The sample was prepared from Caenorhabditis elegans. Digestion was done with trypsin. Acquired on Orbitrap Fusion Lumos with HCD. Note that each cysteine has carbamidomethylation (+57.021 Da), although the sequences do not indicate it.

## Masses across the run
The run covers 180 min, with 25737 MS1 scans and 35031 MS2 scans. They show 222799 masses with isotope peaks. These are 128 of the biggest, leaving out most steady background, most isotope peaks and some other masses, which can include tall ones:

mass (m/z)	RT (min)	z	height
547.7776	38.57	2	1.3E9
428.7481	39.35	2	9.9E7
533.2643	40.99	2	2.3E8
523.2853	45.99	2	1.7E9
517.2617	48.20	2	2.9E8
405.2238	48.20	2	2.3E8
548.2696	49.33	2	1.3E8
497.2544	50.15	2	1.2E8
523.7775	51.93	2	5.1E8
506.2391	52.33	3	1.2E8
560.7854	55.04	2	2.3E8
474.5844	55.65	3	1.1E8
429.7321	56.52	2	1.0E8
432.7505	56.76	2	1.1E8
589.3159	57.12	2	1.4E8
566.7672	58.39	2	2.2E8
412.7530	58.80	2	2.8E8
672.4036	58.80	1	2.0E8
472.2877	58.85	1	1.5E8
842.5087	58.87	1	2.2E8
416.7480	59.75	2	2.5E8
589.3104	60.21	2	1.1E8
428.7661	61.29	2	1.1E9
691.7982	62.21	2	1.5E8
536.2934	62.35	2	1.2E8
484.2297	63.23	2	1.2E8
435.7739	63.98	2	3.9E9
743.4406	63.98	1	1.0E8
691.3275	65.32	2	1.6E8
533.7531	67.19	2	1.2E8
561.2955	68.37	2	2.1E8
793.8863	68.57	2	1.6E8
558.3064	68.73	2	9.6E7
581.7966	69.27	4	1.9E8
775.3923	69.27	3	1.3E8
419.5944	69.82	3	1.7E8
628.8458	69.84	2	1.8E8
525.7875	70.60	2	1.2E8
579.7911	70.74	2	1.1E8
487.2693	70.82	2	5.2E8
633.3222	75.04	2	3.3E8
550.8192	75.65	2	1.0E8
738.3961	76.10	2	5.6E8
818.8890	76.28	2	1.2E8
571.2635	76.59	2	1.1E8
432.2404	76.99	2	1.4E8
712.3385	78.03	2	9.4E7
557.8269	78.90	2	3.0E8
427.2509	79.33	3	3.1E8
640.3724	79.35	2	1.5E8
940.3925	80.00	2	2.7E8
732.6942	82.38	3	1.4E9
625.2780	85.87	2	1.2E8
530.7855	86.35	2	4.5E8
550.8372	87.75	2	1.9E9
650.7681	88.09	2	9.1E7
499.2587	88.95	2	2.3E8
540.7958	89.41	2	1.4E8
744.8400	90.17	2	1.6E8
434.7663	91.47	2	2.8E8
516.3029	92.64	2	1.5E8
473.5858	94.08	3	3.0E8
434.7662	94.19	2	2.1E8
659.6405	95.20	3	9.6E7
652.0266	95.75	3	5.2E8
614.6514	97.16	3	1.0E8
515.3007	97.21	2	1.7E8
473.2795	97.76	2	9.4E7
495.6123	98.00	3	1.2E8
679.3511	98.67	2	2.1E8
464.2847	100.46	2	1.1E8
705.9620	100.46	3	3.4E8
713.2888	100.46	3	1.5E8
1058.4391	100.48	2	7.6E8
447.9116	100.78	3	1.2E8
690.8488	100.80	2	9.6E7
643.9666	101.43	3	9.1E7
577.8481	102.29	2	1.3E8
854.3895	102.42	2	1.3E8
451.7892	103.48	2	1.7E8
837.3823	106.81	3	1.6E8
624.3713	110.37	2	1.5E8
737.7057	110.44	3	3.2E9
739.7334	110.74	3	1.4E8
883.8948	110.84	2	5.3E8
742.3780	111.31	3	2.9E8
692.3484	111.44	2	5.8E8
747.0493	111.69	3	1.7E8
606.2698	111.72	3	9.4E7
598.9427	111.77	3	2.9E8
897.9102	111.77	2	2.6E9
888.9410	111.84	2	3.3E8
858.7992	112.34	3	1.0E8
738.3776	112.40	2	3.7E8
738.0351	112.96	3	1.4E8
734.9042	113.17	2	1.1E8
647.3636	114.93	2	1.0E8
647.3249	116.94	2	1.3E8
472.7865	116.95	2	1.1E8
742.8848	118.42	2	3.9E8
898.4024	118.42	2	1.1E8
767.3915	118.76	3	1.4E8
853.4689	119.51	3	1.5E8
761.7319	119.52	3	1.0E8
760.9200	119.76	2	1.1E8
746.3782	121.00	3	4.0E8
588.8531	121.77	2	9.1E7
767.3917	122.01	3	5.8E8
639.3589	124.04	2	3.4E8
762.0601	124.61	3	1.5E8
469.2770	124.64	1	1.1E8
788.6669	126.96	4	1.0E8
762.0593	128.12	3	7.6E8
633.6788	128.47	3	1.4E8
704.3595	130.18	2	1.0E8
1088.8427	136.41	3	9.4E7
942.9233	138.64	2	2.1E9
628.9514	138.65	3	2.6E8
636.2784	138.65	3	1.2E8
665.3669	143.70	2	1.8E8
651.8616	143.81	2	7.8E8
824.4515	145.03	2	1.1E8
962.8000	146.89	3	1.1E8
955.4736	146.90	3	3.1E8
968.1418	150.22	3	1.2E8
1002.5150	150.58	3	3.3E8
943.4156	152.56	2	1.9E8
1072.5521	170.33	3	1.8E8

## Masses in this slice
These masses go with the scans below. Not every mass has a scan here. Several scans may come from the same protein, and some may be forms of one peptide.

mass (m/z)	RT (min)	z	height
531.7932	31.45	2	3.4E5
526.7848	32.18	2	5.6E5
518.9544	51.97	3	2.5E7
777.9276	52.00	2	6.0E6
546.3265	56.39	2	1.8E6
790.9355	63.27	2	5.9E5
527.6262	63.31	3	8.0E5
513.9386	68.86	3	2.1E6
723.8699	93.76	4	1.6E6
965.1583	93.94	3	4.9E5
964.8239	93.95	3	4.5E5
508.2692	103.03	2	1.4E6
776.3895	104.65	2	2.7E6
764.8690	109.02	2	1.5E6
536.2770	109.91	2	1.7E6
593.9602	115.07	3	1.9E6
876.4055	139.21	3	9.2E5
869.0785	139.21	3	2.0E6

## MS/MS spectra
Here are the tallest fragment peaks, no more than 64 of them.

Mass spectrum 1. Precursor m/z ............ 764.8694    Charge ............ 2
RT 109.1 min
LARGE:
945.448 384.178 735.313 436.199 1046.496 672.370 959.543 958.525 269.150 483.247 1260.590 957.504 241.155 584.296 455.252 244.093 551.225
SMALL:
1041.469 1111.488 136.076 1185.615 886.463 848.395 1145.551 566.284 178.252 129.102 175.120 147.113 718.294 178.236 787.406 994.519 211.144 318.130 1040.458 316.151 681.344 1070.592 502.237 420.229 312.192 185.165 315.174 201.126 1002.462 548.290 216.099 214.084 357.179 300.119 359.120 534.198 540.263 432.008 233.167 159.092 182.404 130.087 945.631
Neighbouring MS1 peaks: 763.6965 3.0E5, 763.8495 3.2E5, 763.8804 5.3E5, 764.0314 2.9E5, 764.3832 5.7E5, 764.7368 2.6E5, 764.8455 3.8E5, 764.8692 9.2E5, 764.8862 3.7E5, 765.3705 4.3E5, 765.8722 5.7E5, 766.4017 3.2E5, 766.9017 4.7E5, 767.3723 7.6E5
First choice: [Delta:H(2)C(2)]-IEDVTPIPSDCTR (prob. 90%)
Peak labels: 175.120: y1, 201.126: int VT, 211.144: int PI, 241.155: a2, 269.150: b2, 300.119: int PSD, 312.192: int TPI, 316.151: int DVT, 384.178: b3, 436.199: y3, 455.252: a4, 483.247: b4, 534.198: y4-NH3, 551.225: y4, 566.284: b5-H2O, 584.296: b5, 681.344: b6, 718.294: y6-NH3, 735.313: y6, 848.395: y7, 945.448: y8, 1046.496: y9, 1260.590: y11

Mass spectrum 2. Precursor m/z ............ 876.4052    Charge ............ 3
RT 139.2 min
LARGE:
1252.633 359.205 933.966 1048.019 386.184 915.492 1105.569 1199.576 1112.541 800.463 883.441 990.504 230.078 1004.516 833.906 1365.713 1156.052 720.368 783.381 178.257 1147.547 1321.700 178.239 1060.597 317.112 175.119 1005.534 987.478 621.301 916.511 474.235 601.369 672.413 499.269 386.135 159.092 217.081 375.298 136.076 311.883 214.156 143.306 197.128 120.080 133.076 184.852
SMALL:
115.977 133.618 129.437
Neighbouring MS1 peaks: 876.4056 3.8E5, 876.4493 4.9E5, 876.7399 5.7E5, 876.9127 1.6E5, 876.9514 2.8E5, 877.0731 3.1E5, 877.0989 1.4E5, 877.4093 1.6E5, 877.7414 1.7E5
First choice: DNSSEDITVTGQTENVDQALEALR with a sodium ion in place of a proton (+21.982 Da); the site is not settled (prob. 90%)
Peak labels: 175.119: y1, 217.081: int SE, 230.078: b2, 317.112: b3, 386.135: b4-H2O, 499.269: y9-NH3^2, 601.369: y5, 783.381: y14^2, 800.463: y7, 833.906: y15^2, 883.441: y16^2, 915.492: y8, 933.966: y17^2, 990.504: y18^2, 1048.019: y19^2, 1112.541: y20^2, 1147.547: y21-NH3^2, 1156.052: y21^2, 1199.576: y22^2

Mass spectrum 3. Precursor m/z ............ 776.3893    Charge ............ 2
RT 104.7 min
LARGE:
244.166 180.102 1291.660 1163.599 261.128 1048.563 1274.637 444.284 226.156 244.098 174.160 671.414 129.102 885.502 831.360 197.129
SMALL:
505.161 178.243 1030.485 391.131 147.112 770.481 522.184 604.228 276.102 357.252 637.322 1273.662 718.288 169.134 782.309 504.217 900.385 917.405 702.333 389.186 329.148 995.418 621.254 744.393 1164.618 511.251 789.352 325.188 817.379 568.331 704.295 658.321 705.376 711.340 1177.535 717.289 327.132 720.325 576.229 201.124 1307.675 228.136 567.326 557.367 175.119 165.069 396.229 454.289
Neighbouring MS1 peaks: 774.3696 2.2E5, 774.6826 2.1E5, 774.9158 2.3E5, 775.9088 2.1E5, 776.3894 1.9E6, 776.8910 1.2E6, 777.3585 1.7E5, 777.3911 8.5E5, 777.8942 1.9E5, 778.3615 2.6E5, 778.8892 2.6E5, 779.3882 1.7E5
First choice: LM[Oxidation]QDYDVNISIPK (prob. 99%)
Peak labels: 129.102: y1-H2O, 147.112: y1, 197.129: b2-CH4SO, 201.124: int IS, 226.156: y2-H2O, 228.136: int NI, 244.166: y2, 261.128: b2, 276.102: int M[Oxidation]Q, 325.188: b3-CH4SO, 329.148: int DVN, 357.252: y3, 389.186: b3, 391.131: int M[Oxidation]QD, 444.284: y4, 504.217: b4, 522.184: int QDYD, 557.367: y5, 637.322: y11-H2O^2, 671.414: y6, 711.340: y12-NH3^2, 744.393: precursor-CH4SO^2, 770.481: y7, 782.309: b6, 817.379: b7-CH4SO, 885.502: y8, 995.418: b8, 1048.563: y9, 1163.599: y10, 1177.535: b10-H2O, 1274.637: y11-NH3, 1291.660: y11

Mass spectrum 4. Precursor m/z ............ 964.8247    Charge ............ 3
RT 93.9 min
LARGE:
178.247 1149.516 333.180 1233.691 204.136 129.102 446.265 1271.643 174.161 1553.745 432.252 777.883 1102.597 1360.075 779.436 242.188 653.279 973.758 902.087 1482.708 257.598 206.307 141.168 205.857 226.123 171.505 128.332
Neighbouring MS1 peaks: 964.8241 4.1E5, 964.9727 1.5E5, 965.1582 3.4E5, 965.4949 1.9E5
First choice: IKDQHGVQITIPNEETNSDEIVVEGK (prob. 60%); or something unlisted (prob. 40%)
Peak labels: 129.102: y1-H2O, 204.136: y2, 242.188: b2, 333.180: y3, 432.252: y4, 1102.597: b10-H2O, 1233.691: b11, 1271.643: b23-H2O^2

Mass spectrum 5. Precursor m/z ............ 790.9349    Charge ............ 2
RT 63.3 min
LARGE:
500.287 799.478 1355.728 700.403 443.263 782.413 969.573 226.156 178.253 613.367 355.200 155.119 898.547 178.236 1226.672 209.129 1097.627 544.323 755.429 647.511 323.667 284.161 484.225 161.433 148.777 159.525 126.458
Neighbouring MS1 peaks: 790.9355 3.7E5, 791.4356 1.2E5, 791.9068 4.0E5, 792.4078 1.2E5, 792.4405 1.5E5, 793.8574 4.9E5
First choice: [Delta:H(2)C(2)]-AKEEQAVVSLGPQAK (prob. 40%); or something unlisted (prob. 60%)
Peak labels: 209.129: b2-NH3, 226.156: b2, 355.200: b3, 443.263: y4, 500.287: y5, 613.367: y6, 700.403: y7, 782.413: b7, 799.478: y8, 898.547: y9, 969.573: y10, 1097.627: y11, 1226.672: y12, 1355.728: y13

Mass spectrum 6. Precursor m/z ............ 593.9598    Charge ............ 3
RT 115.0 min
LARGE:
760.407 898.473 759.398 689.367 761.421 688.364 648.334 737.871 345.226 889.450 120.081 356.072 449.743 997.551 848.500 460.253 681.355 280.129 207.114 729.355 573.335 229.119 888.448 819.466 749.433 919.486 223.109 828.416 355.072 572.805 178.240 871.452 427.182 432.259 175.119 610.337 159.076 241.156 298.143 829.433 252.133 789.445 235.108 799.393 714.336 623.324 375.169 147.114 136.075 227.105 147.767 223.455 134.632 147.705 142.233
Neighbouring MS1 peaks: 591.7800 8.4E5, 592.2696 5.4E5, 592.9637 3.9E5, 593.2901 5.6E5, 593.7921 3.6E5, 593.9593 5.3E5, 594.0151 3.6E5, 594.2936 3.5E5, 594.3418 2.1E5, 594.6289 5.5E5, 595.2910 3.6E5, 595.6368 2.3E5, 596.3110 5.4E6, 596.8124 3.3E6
First choice: ASFNDTFVHITDISGR (prob. 99%)
Peak labels: 120.081: Imm-F, 159.076: b2, 175.119: y1, 432.259: y4, 449.743: y8^2, 572.805: y10^2, 623.324: y11^2, 648.334: y6, 729.355: y13-NH3^2, 737.871: y13^2, 761.421: y7, 898.473: y8, 997.551: y9

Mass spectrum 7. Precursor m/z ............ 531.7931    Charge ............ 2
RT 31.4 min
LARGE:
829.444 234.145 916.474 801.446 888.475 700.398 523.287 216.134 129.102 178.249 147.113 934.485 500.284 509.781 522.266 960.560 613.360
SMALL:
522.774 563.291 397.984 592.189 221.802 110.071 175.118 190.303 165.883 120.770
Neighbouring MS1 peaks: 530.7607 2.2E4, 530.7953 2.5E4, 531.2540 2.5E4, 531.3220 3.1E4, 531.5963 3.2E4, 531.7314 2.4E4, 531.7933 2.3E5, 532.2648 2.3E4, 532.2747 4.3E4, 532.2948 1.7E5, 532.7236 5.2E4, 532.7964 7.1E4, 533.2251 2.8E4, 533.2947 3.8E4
First choice: TRIELSESK (prob. 98%)
Peak labels: 129.102: y1-H2O, 147.113: y1, 216.134: y2-H2O, 234.145: y2, 500.284: b4, 523.287: precursor-NH3^2, 613.360: b5, 700.398: b6, 801.446: a7, 829.444: b7, 888.475: a8, 916.474: b8

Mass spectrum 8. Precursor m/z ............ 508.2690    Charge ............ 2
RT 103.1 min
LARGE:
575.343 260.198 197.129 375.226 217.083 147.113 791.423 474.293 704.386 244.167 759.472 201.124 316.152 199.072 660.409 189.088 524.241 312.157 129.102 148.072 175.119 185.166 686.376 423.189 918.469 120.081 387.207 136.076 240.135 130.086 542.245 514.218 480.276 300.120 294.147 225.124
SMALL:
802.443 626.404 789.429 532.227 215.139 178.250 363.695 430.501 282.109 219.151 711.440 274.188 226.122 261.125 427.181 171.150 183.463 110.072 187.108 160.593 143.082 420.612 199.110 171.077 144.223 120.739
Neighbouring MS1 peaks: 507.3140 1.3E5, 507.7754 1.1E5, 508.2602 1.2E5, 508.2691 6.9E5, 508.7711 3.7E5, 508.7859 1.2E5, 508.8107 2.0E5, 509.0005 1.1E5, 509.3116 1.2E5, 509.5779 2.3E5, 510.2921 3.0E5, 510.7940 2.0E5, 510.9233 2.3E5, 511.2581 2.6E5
First choice: [Gln->pyro-Glu]-QLSETVDIK (prob. 99%)
Peak labels: 129.102: y1-H2O, 130.086: y1-NH3, 147.113: y1, 189.088: int SE-CO, 197.129: a2, 199.072: int SE-H2O, 201.124: int LS, 217.083: int SE, 225.124: b2, 260.198: y2, 294.147: b3-H2O, 312.157: b3, 316.152: int TVD, 375.226: y3, 387.207: y7-H2O^2, 423.189: b4-H2O, 474.293: y4, 524.241: b5-H2O, 542.245: b5, 575.343: y5, 686.376: y6-H2O, 704.386: y6, 791.423: y7

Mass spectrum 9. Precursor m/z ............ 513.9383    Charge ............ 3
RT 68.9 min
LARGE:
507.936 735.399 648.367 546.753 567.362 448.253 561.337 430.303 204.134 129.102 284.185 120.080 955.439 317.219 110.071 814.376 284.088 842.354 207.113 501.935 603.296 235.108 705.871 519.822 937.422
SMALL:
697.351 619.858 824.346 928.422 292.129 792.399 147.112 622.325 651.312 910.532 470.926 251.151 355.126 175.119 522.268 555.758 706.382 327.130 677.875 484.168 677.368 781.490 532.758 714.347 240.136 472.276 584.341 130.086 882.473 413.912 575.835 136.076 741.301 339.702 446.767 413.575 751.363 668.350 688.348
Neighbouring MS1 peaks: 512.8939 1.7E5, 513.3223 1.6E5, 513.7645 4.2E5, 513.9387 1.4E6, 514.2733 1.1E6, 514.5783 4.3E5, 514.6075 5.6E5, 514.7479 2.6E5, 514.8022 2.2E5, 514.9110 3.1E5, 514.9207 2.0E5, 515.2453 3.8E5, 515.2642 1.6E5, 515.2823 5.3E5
First choice: EGDAEKETIHLLGK (prob. 99%)
Peak labels: 110.071: Imm-H, 129.102: y1-H2O, 130.086: y1-NH3, 147.112: y1, 204.134: y2, 251.151: int IH, 284.088: b3-H2O, 284.185: y5^2, 317.219: y3, 355.126: b4-H2O, 413.575: y11^3, 413.912: y11^3 isotope, 430.303: y4, 446.767: y8-H2O^2, 470.926: y13^3, 472.276: int KETI, 484.168: b5-H2O, 507.936: precursor-H2O^3, 519.822: y9^2, 546.753: b10-H2O^2, 555.758: b10^2, 567.362: y5, 575.835: y10-NH3^2, 584.341: y10^2, 603.296: b11-H2O^2, 619.858: y11^2, 677.368: y12^2, 677.875: y12^2 isotope, 688.348: b13-H2O^2, 697.351: b13^2, 705.871: y13^2, 741.301: b7-H2O, 781.490: y7, 842.354: b8-H2O, 910.532: y8, 955.439: b9-H2O

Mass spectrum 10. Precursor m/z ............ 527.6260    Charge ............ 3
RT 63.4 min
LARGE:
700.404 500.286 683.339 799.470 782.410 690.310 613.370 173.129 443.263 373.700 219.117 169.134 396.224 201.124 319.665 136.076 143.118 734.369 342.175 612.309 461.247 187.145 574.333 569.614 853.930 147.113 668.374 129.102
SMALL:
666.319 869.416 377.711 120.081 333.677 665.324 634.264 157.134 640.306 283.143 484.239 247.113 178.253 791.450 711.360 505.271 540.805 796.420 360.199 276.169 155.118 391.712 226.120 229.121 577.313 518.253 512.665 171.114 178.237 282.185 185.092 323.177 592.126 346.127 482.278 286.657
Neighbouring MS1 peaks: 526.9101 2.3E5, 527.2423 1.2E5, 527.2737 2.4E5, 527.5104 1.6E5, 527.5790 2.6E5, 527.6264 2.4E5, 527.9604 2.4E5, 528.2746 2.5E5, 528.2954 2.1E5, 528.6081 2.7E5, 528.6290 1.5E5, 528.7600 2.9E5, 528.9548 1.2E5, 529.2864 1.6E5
First choice: [Delta:H(2)C(2)]-AKEEQAVVSLGPQAK (prob. 80%); or something unlisted (prob. 20%)
Peak labels: 129.102: y1-H2O, 143.118: int AV-CO, 147.113: y1, 171.114: int AV, 201.124: y2-NH3, 226.120: int PQ, 283.143: int GPQ, 342.175: b6^2, 391.712: b7^2, 396.224: int LGPQ, 443.263: y4, 484.239: b4, 500.286: y5, 540.805: y11-NH3^2, 612.309: b5, 613.370: y6, 665.324: b6-H2O, 666.319: b6-NH3, 683.339: b6, 700.404: y7, 782.410: b7, 799.470: y8

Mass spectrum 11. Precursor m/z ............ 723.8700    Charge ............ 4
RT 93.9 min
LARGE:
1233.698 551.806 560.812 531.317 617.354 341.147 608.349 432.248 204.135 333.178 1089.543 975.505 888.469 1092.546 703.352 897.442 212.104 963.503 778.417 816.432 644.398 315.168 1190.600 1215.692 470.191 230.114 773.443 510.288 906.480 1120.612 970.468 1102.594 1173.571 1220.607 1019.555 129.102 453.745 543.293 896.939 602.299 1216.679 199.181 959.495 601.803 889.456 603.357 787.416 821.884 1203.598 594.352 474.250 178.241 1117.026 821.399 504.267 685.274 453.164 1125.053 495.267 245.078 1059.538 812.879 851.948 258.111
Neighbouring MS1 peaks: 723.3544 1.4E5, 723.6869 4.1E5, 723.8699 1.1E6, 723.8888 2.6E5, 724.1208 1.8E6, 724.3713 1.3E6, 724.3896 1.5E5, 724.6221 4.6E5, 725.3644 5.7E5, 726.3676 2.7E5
First choice: IKDQHGVQITIPNEETNSDEIVVEGK (prob. 99%)
Peak labels: 129.102: y1-H2O, 204.135: y2, 212.104: int PN, 245.078: int DE, 315.168: y3-H2O, 333.178: y3, 341.147: int PNE, 432.248: y4, 453.745: b8^2, 470.191: int PNEE, 510.288: b9^2, 531.317: y5, 551.806: b10-H2O^2, 560.812: b10^2, 608.349: b11-H2O^2, 617.354: b11^2, 644.398: y6, 773.443: y7, 778.417: b7, 787.416: b14^2, 821.399: y15-H2O^2, 821.884: y15-NH3^2, 851.948: b15^2, 888.469: y8, 889.456: b8-NH3, 906.480: b8, 959.495: b17^2, 975.505: y9, 1019.555: b9, 1089.543: y10, 1102.594: b10-H2O, 1120.612: b10, 1125.053: b20^2, 1173.571: y11-NH3, 1190.600: y11, 1215.692: b11-H2O, 1216.679: b11-NH3, 1233.698: b11

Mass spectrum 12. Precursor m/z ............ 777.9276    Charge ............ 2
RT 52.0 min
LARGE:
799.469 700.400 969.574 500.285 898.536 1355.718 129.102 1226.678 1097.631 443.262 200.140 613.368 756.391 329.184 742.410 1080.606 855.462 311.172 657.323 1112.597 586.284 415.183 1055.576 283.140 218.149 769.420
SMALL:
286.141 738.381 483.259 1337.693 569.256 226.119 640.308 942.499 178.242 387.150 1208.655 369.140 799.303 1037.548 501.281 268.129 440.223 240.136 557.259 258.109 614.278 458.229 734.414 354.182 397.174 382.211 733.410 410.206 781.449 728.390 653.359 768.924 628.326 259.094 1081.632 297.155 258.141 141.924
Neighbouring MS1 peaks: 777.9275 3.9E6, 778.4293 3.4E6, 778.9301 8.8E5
First choice: AKEEQAVVSLGPQAK (prob. 99%)
Peak labels: 129.102: y1-H2O, 200.140: b2, 218.149: y2, 226.119: int PQ, 258.109: int EQ, 259.094: int EE, 283.140: int GPQ, 297.155: int PQA, 311.172: b3-H2O, 329.184: b3, 369.140: int EEQ-H2O, 387.150: int EEQ, 443.262: y4, 458.229: b4, 483.259: y5-NH3, 500.285: y5, 569.256: b5-NH3, 586.284: b5, 613.368: y6, 657.323: b6, 700.400: y7, 728.390: a7, 733.410: y14-H2O^2, 738.381: b7-H2O, 742.410: y14^2, 756.391: b7, 768.924: precursor-H2O^2, 769.420: precursor-NH3^2, 799.469: y8, 855.462: b8, 898.536: y9, 942.499: b9, 969.574: y10, 1055.576: b10, 1080.606: y11-NH3, 1097.631: y11, 1112.597: b11, 1208.655: y12-H2O, 1226.678: y12, 1355.718: y13

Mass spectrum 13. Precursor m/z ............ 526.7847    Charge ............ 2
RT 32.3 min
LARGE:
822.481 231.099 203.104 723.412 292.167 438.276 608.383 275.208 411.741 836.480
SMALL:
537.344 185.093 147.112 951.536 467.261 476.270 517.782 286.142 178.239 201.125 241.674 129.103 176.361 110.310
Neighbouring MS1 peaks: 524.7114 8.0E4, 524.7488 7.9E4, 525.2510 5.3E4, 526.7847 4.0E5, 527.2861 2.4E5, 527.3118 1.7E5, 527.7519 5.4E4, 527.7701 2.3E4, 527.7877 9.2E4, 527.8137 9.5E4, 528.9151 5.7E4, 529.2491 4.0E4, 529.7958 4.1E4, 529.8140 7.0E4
First choice: TEVDAVYKK (prob. 99%)
Peak labels: 129.103: y1-H2O, 147.112: y1, 203.104: a2, 231.099: b2, 275.208: y2, 286.142: int VDA, 292.167: int YK, 411.741: y7^2, 438.276: y3, 467.261: y8-H2O^2, 476.270: y8^2, 517.782: precursor-H2O^2, 537.344: y4, 608.383: y5, 723.412: y6, 822.481: y7, 951.536: y8

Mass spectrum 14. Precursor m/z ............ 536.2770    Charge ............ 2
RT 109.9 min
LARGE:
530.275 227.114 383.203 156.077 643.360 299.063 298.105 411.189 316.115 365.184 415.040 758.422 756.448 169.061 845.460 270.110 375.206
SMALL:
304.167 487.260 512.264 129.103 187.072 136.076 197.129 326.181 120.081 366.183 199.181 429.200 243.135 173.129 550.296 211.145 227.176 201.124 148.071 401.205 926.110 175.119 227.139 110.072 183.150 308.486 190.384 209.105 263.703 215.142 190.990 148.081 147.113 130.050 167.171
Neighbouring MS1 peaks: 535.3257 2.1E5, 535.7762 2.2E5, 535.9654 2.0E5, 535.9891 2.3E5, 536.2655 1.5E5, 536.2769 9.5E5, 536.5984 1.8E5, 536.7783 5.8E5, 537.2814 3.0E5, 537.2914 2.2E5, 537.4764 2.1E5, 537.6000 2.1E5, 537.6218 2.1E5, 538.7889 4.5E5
First choice: EGELIFGVAH (prob. 99%)
Peak labels: 110.072: Imm-H, 120.081: Imm-F, 156.077: y1, 169.061: b2-H2O, 187.072: b2, 199.181: int LI-CO, 209.105: y2-H2O, 227.114: y2, 227.176: int LI, 243.135: int EL, 298.105: b3-H2O, 304.167: int FGV, 316.115: b3, 326.181: y3, 375.206: int FGVA, 383.203: y4, 401.205: a4, 411.189: b4-H2O, 429.200: b4, 530.275: y5, 643.360: y6, 756.448: y7

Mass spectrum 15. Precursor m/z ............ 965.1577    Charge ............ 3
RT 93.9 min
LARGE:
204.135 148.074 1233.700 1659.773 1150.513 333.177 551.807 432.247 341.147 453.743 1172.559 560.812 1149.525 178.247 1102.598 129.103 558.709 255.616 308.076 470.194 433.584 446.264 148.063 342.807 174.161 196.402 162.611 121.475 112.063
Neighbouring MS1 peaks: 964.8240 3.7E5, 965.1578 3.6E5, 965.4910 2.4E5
First choice: IKDQHGVQITIPNEETNSDEIVVEGK as its M+1 isotope (prob. 60%); or something unlisted (prob. 40%)
Peak labels: 129.103: y1-H2O, 204.135: y2, 333.177: y3, 341.147: int PNE, 432.247: y4, 453.743: b8^2, 551.807: b10-H2O^2, 560.812: b10^2, 1102.598: b10-H2O, 1233.700: b11, 1659.773: y15

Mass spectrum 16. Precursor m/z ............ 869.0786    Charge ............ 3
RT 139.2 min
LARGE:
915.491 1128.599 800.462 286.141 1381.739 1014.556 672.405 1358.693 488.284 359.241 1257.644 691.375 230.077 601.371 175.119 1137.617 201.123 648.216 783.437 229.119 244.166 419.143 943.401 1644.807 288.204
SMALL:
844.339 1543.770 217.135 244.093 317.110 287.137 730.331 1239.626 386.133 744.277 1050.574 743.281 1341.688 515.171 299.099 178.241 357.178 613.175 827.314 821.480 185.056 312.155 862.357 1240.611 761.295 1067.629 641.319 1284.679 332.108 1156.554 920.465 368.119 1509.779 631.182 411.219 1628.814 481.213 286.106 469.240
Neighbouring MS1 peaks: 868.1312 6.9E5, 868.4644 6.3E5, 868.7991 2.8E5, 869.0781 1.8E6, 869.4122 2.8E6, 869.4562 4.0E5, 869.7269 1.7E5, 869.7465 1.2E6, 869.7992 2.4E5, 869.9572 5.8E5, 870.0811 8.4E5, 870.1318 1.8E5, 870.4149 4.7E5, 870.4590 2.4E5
Compared with scan 2, the neutral mass is about 21.98 Da lighter. Shared peaks include scan 2's b2, b3, y1, y5, y7 and y8.
First choice: DNSSEDITVTGQTENVDQALEALR (prob. 99%)
Peak labels: 175.119: y1, 201.123: int TV, 229.119: int DI, 230.077: b2, 244.093: int EN, 287.137: int TGQ, 288.204: y2, 299.099: b3-H2O, 317.110: b3, 332.108: int SED, 359.241: y3, 386.133: b4-H2O, 419.143: int SSED, 488.284: y4, 515.171: b5-H2O, 601.371: y5, 631.182: b6-NH3, 648.216: b6, 672.405: y6, 743.281: b7-H2O, 744.277: b7-NH3, 761.295: b7, 783.437: y7-NH3, 800.462: y7, 844.339: b8-H2O, 915.491: y8, 943.401: b9-H2O, 1014.556: y9, 1128.599: y10, 1239.626: y11-H2O, 1240.611: y11-NH3, 1257.644: y11, 1358.693: y12, 1543.770: y14, 1644.807: y15

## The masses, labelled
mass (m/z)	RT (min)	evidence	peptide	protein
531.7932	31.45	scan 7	TRIELSESK	vgln-1
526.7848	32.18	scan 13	TEVDAVYKK	vgln-1
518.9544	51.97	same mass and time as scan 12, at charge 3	AKEEQAVVSLGPQAK	rps-14
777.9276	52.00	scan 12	AKEEQAVVSLGPQAK	rps-14
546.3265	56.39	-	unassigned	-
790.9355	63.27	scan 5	[Delta:H(2)C(2)]-AKEEQAVVSLGPQAK (only a guess)	rps-14, if the peptide is right
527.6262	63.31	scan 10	[Delta:H(2)C(2)]-AKEEQAVVSLGPQAK (uncertain)	rps-14, if the peptide is right
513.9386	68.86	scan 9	EGDAEKETIHLLGK	vgln-1
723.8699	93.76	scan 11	IKDQHGVQITIPNEETNSDEIVVEGK	vgln-1
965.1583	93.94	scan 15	IKDQHGVQITIPNEETNSDEIVVEGK as its M+1 isotope (uncertain)	vgln-1, if the peptide is right
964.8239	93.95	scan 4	IKDQHGVQITIPNEETNSDEIVVEGK (uncertain)	vgln-1, if the peptide is right
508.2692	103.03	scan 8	[Gln->pyro-Glu]-QLSETVDIK	vgln-1
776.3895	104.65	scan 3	LM[Oxidation]QDYDVNISIPK	vgln-1
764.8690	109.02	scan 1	[Delta:H(2)C(2)]-IEDVTPIPSDCTR	rps-14
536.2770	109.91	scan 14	EGELIFGVAH	rps-14
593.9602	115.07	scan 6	ASFNDTFVHITDISGR	rps-14
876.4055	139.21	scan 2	DNSSEDITVTGQTENVDQALEALR with a sodium ion in place of a proton (+21.982 Da); the site is not settled	vgln-1
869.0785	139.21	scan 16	DNSSEDITVTGQTENVDQALEALR	vgln-1

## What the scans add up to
- Scans 1, 6, 12 and 14: 4 peptides of Small ribosomal subunit protein uS11 (rps-14, P48150). These scans cover residues 9-33, 36-51 and 130-142 of its 152 residues. Scans 5 and 10 may belong here too.
- Scans 2, 3, 7, 8, 9, 11, 13 and 16: 7 peptides of K Homology domain-containing protein (vgln-1, Q17832). These scans cover residues 98-106, 444-469, 544-552, 749-762, 779-787 and 953-989 of its 1220 residues. Scans 4 and 15 may belong here too.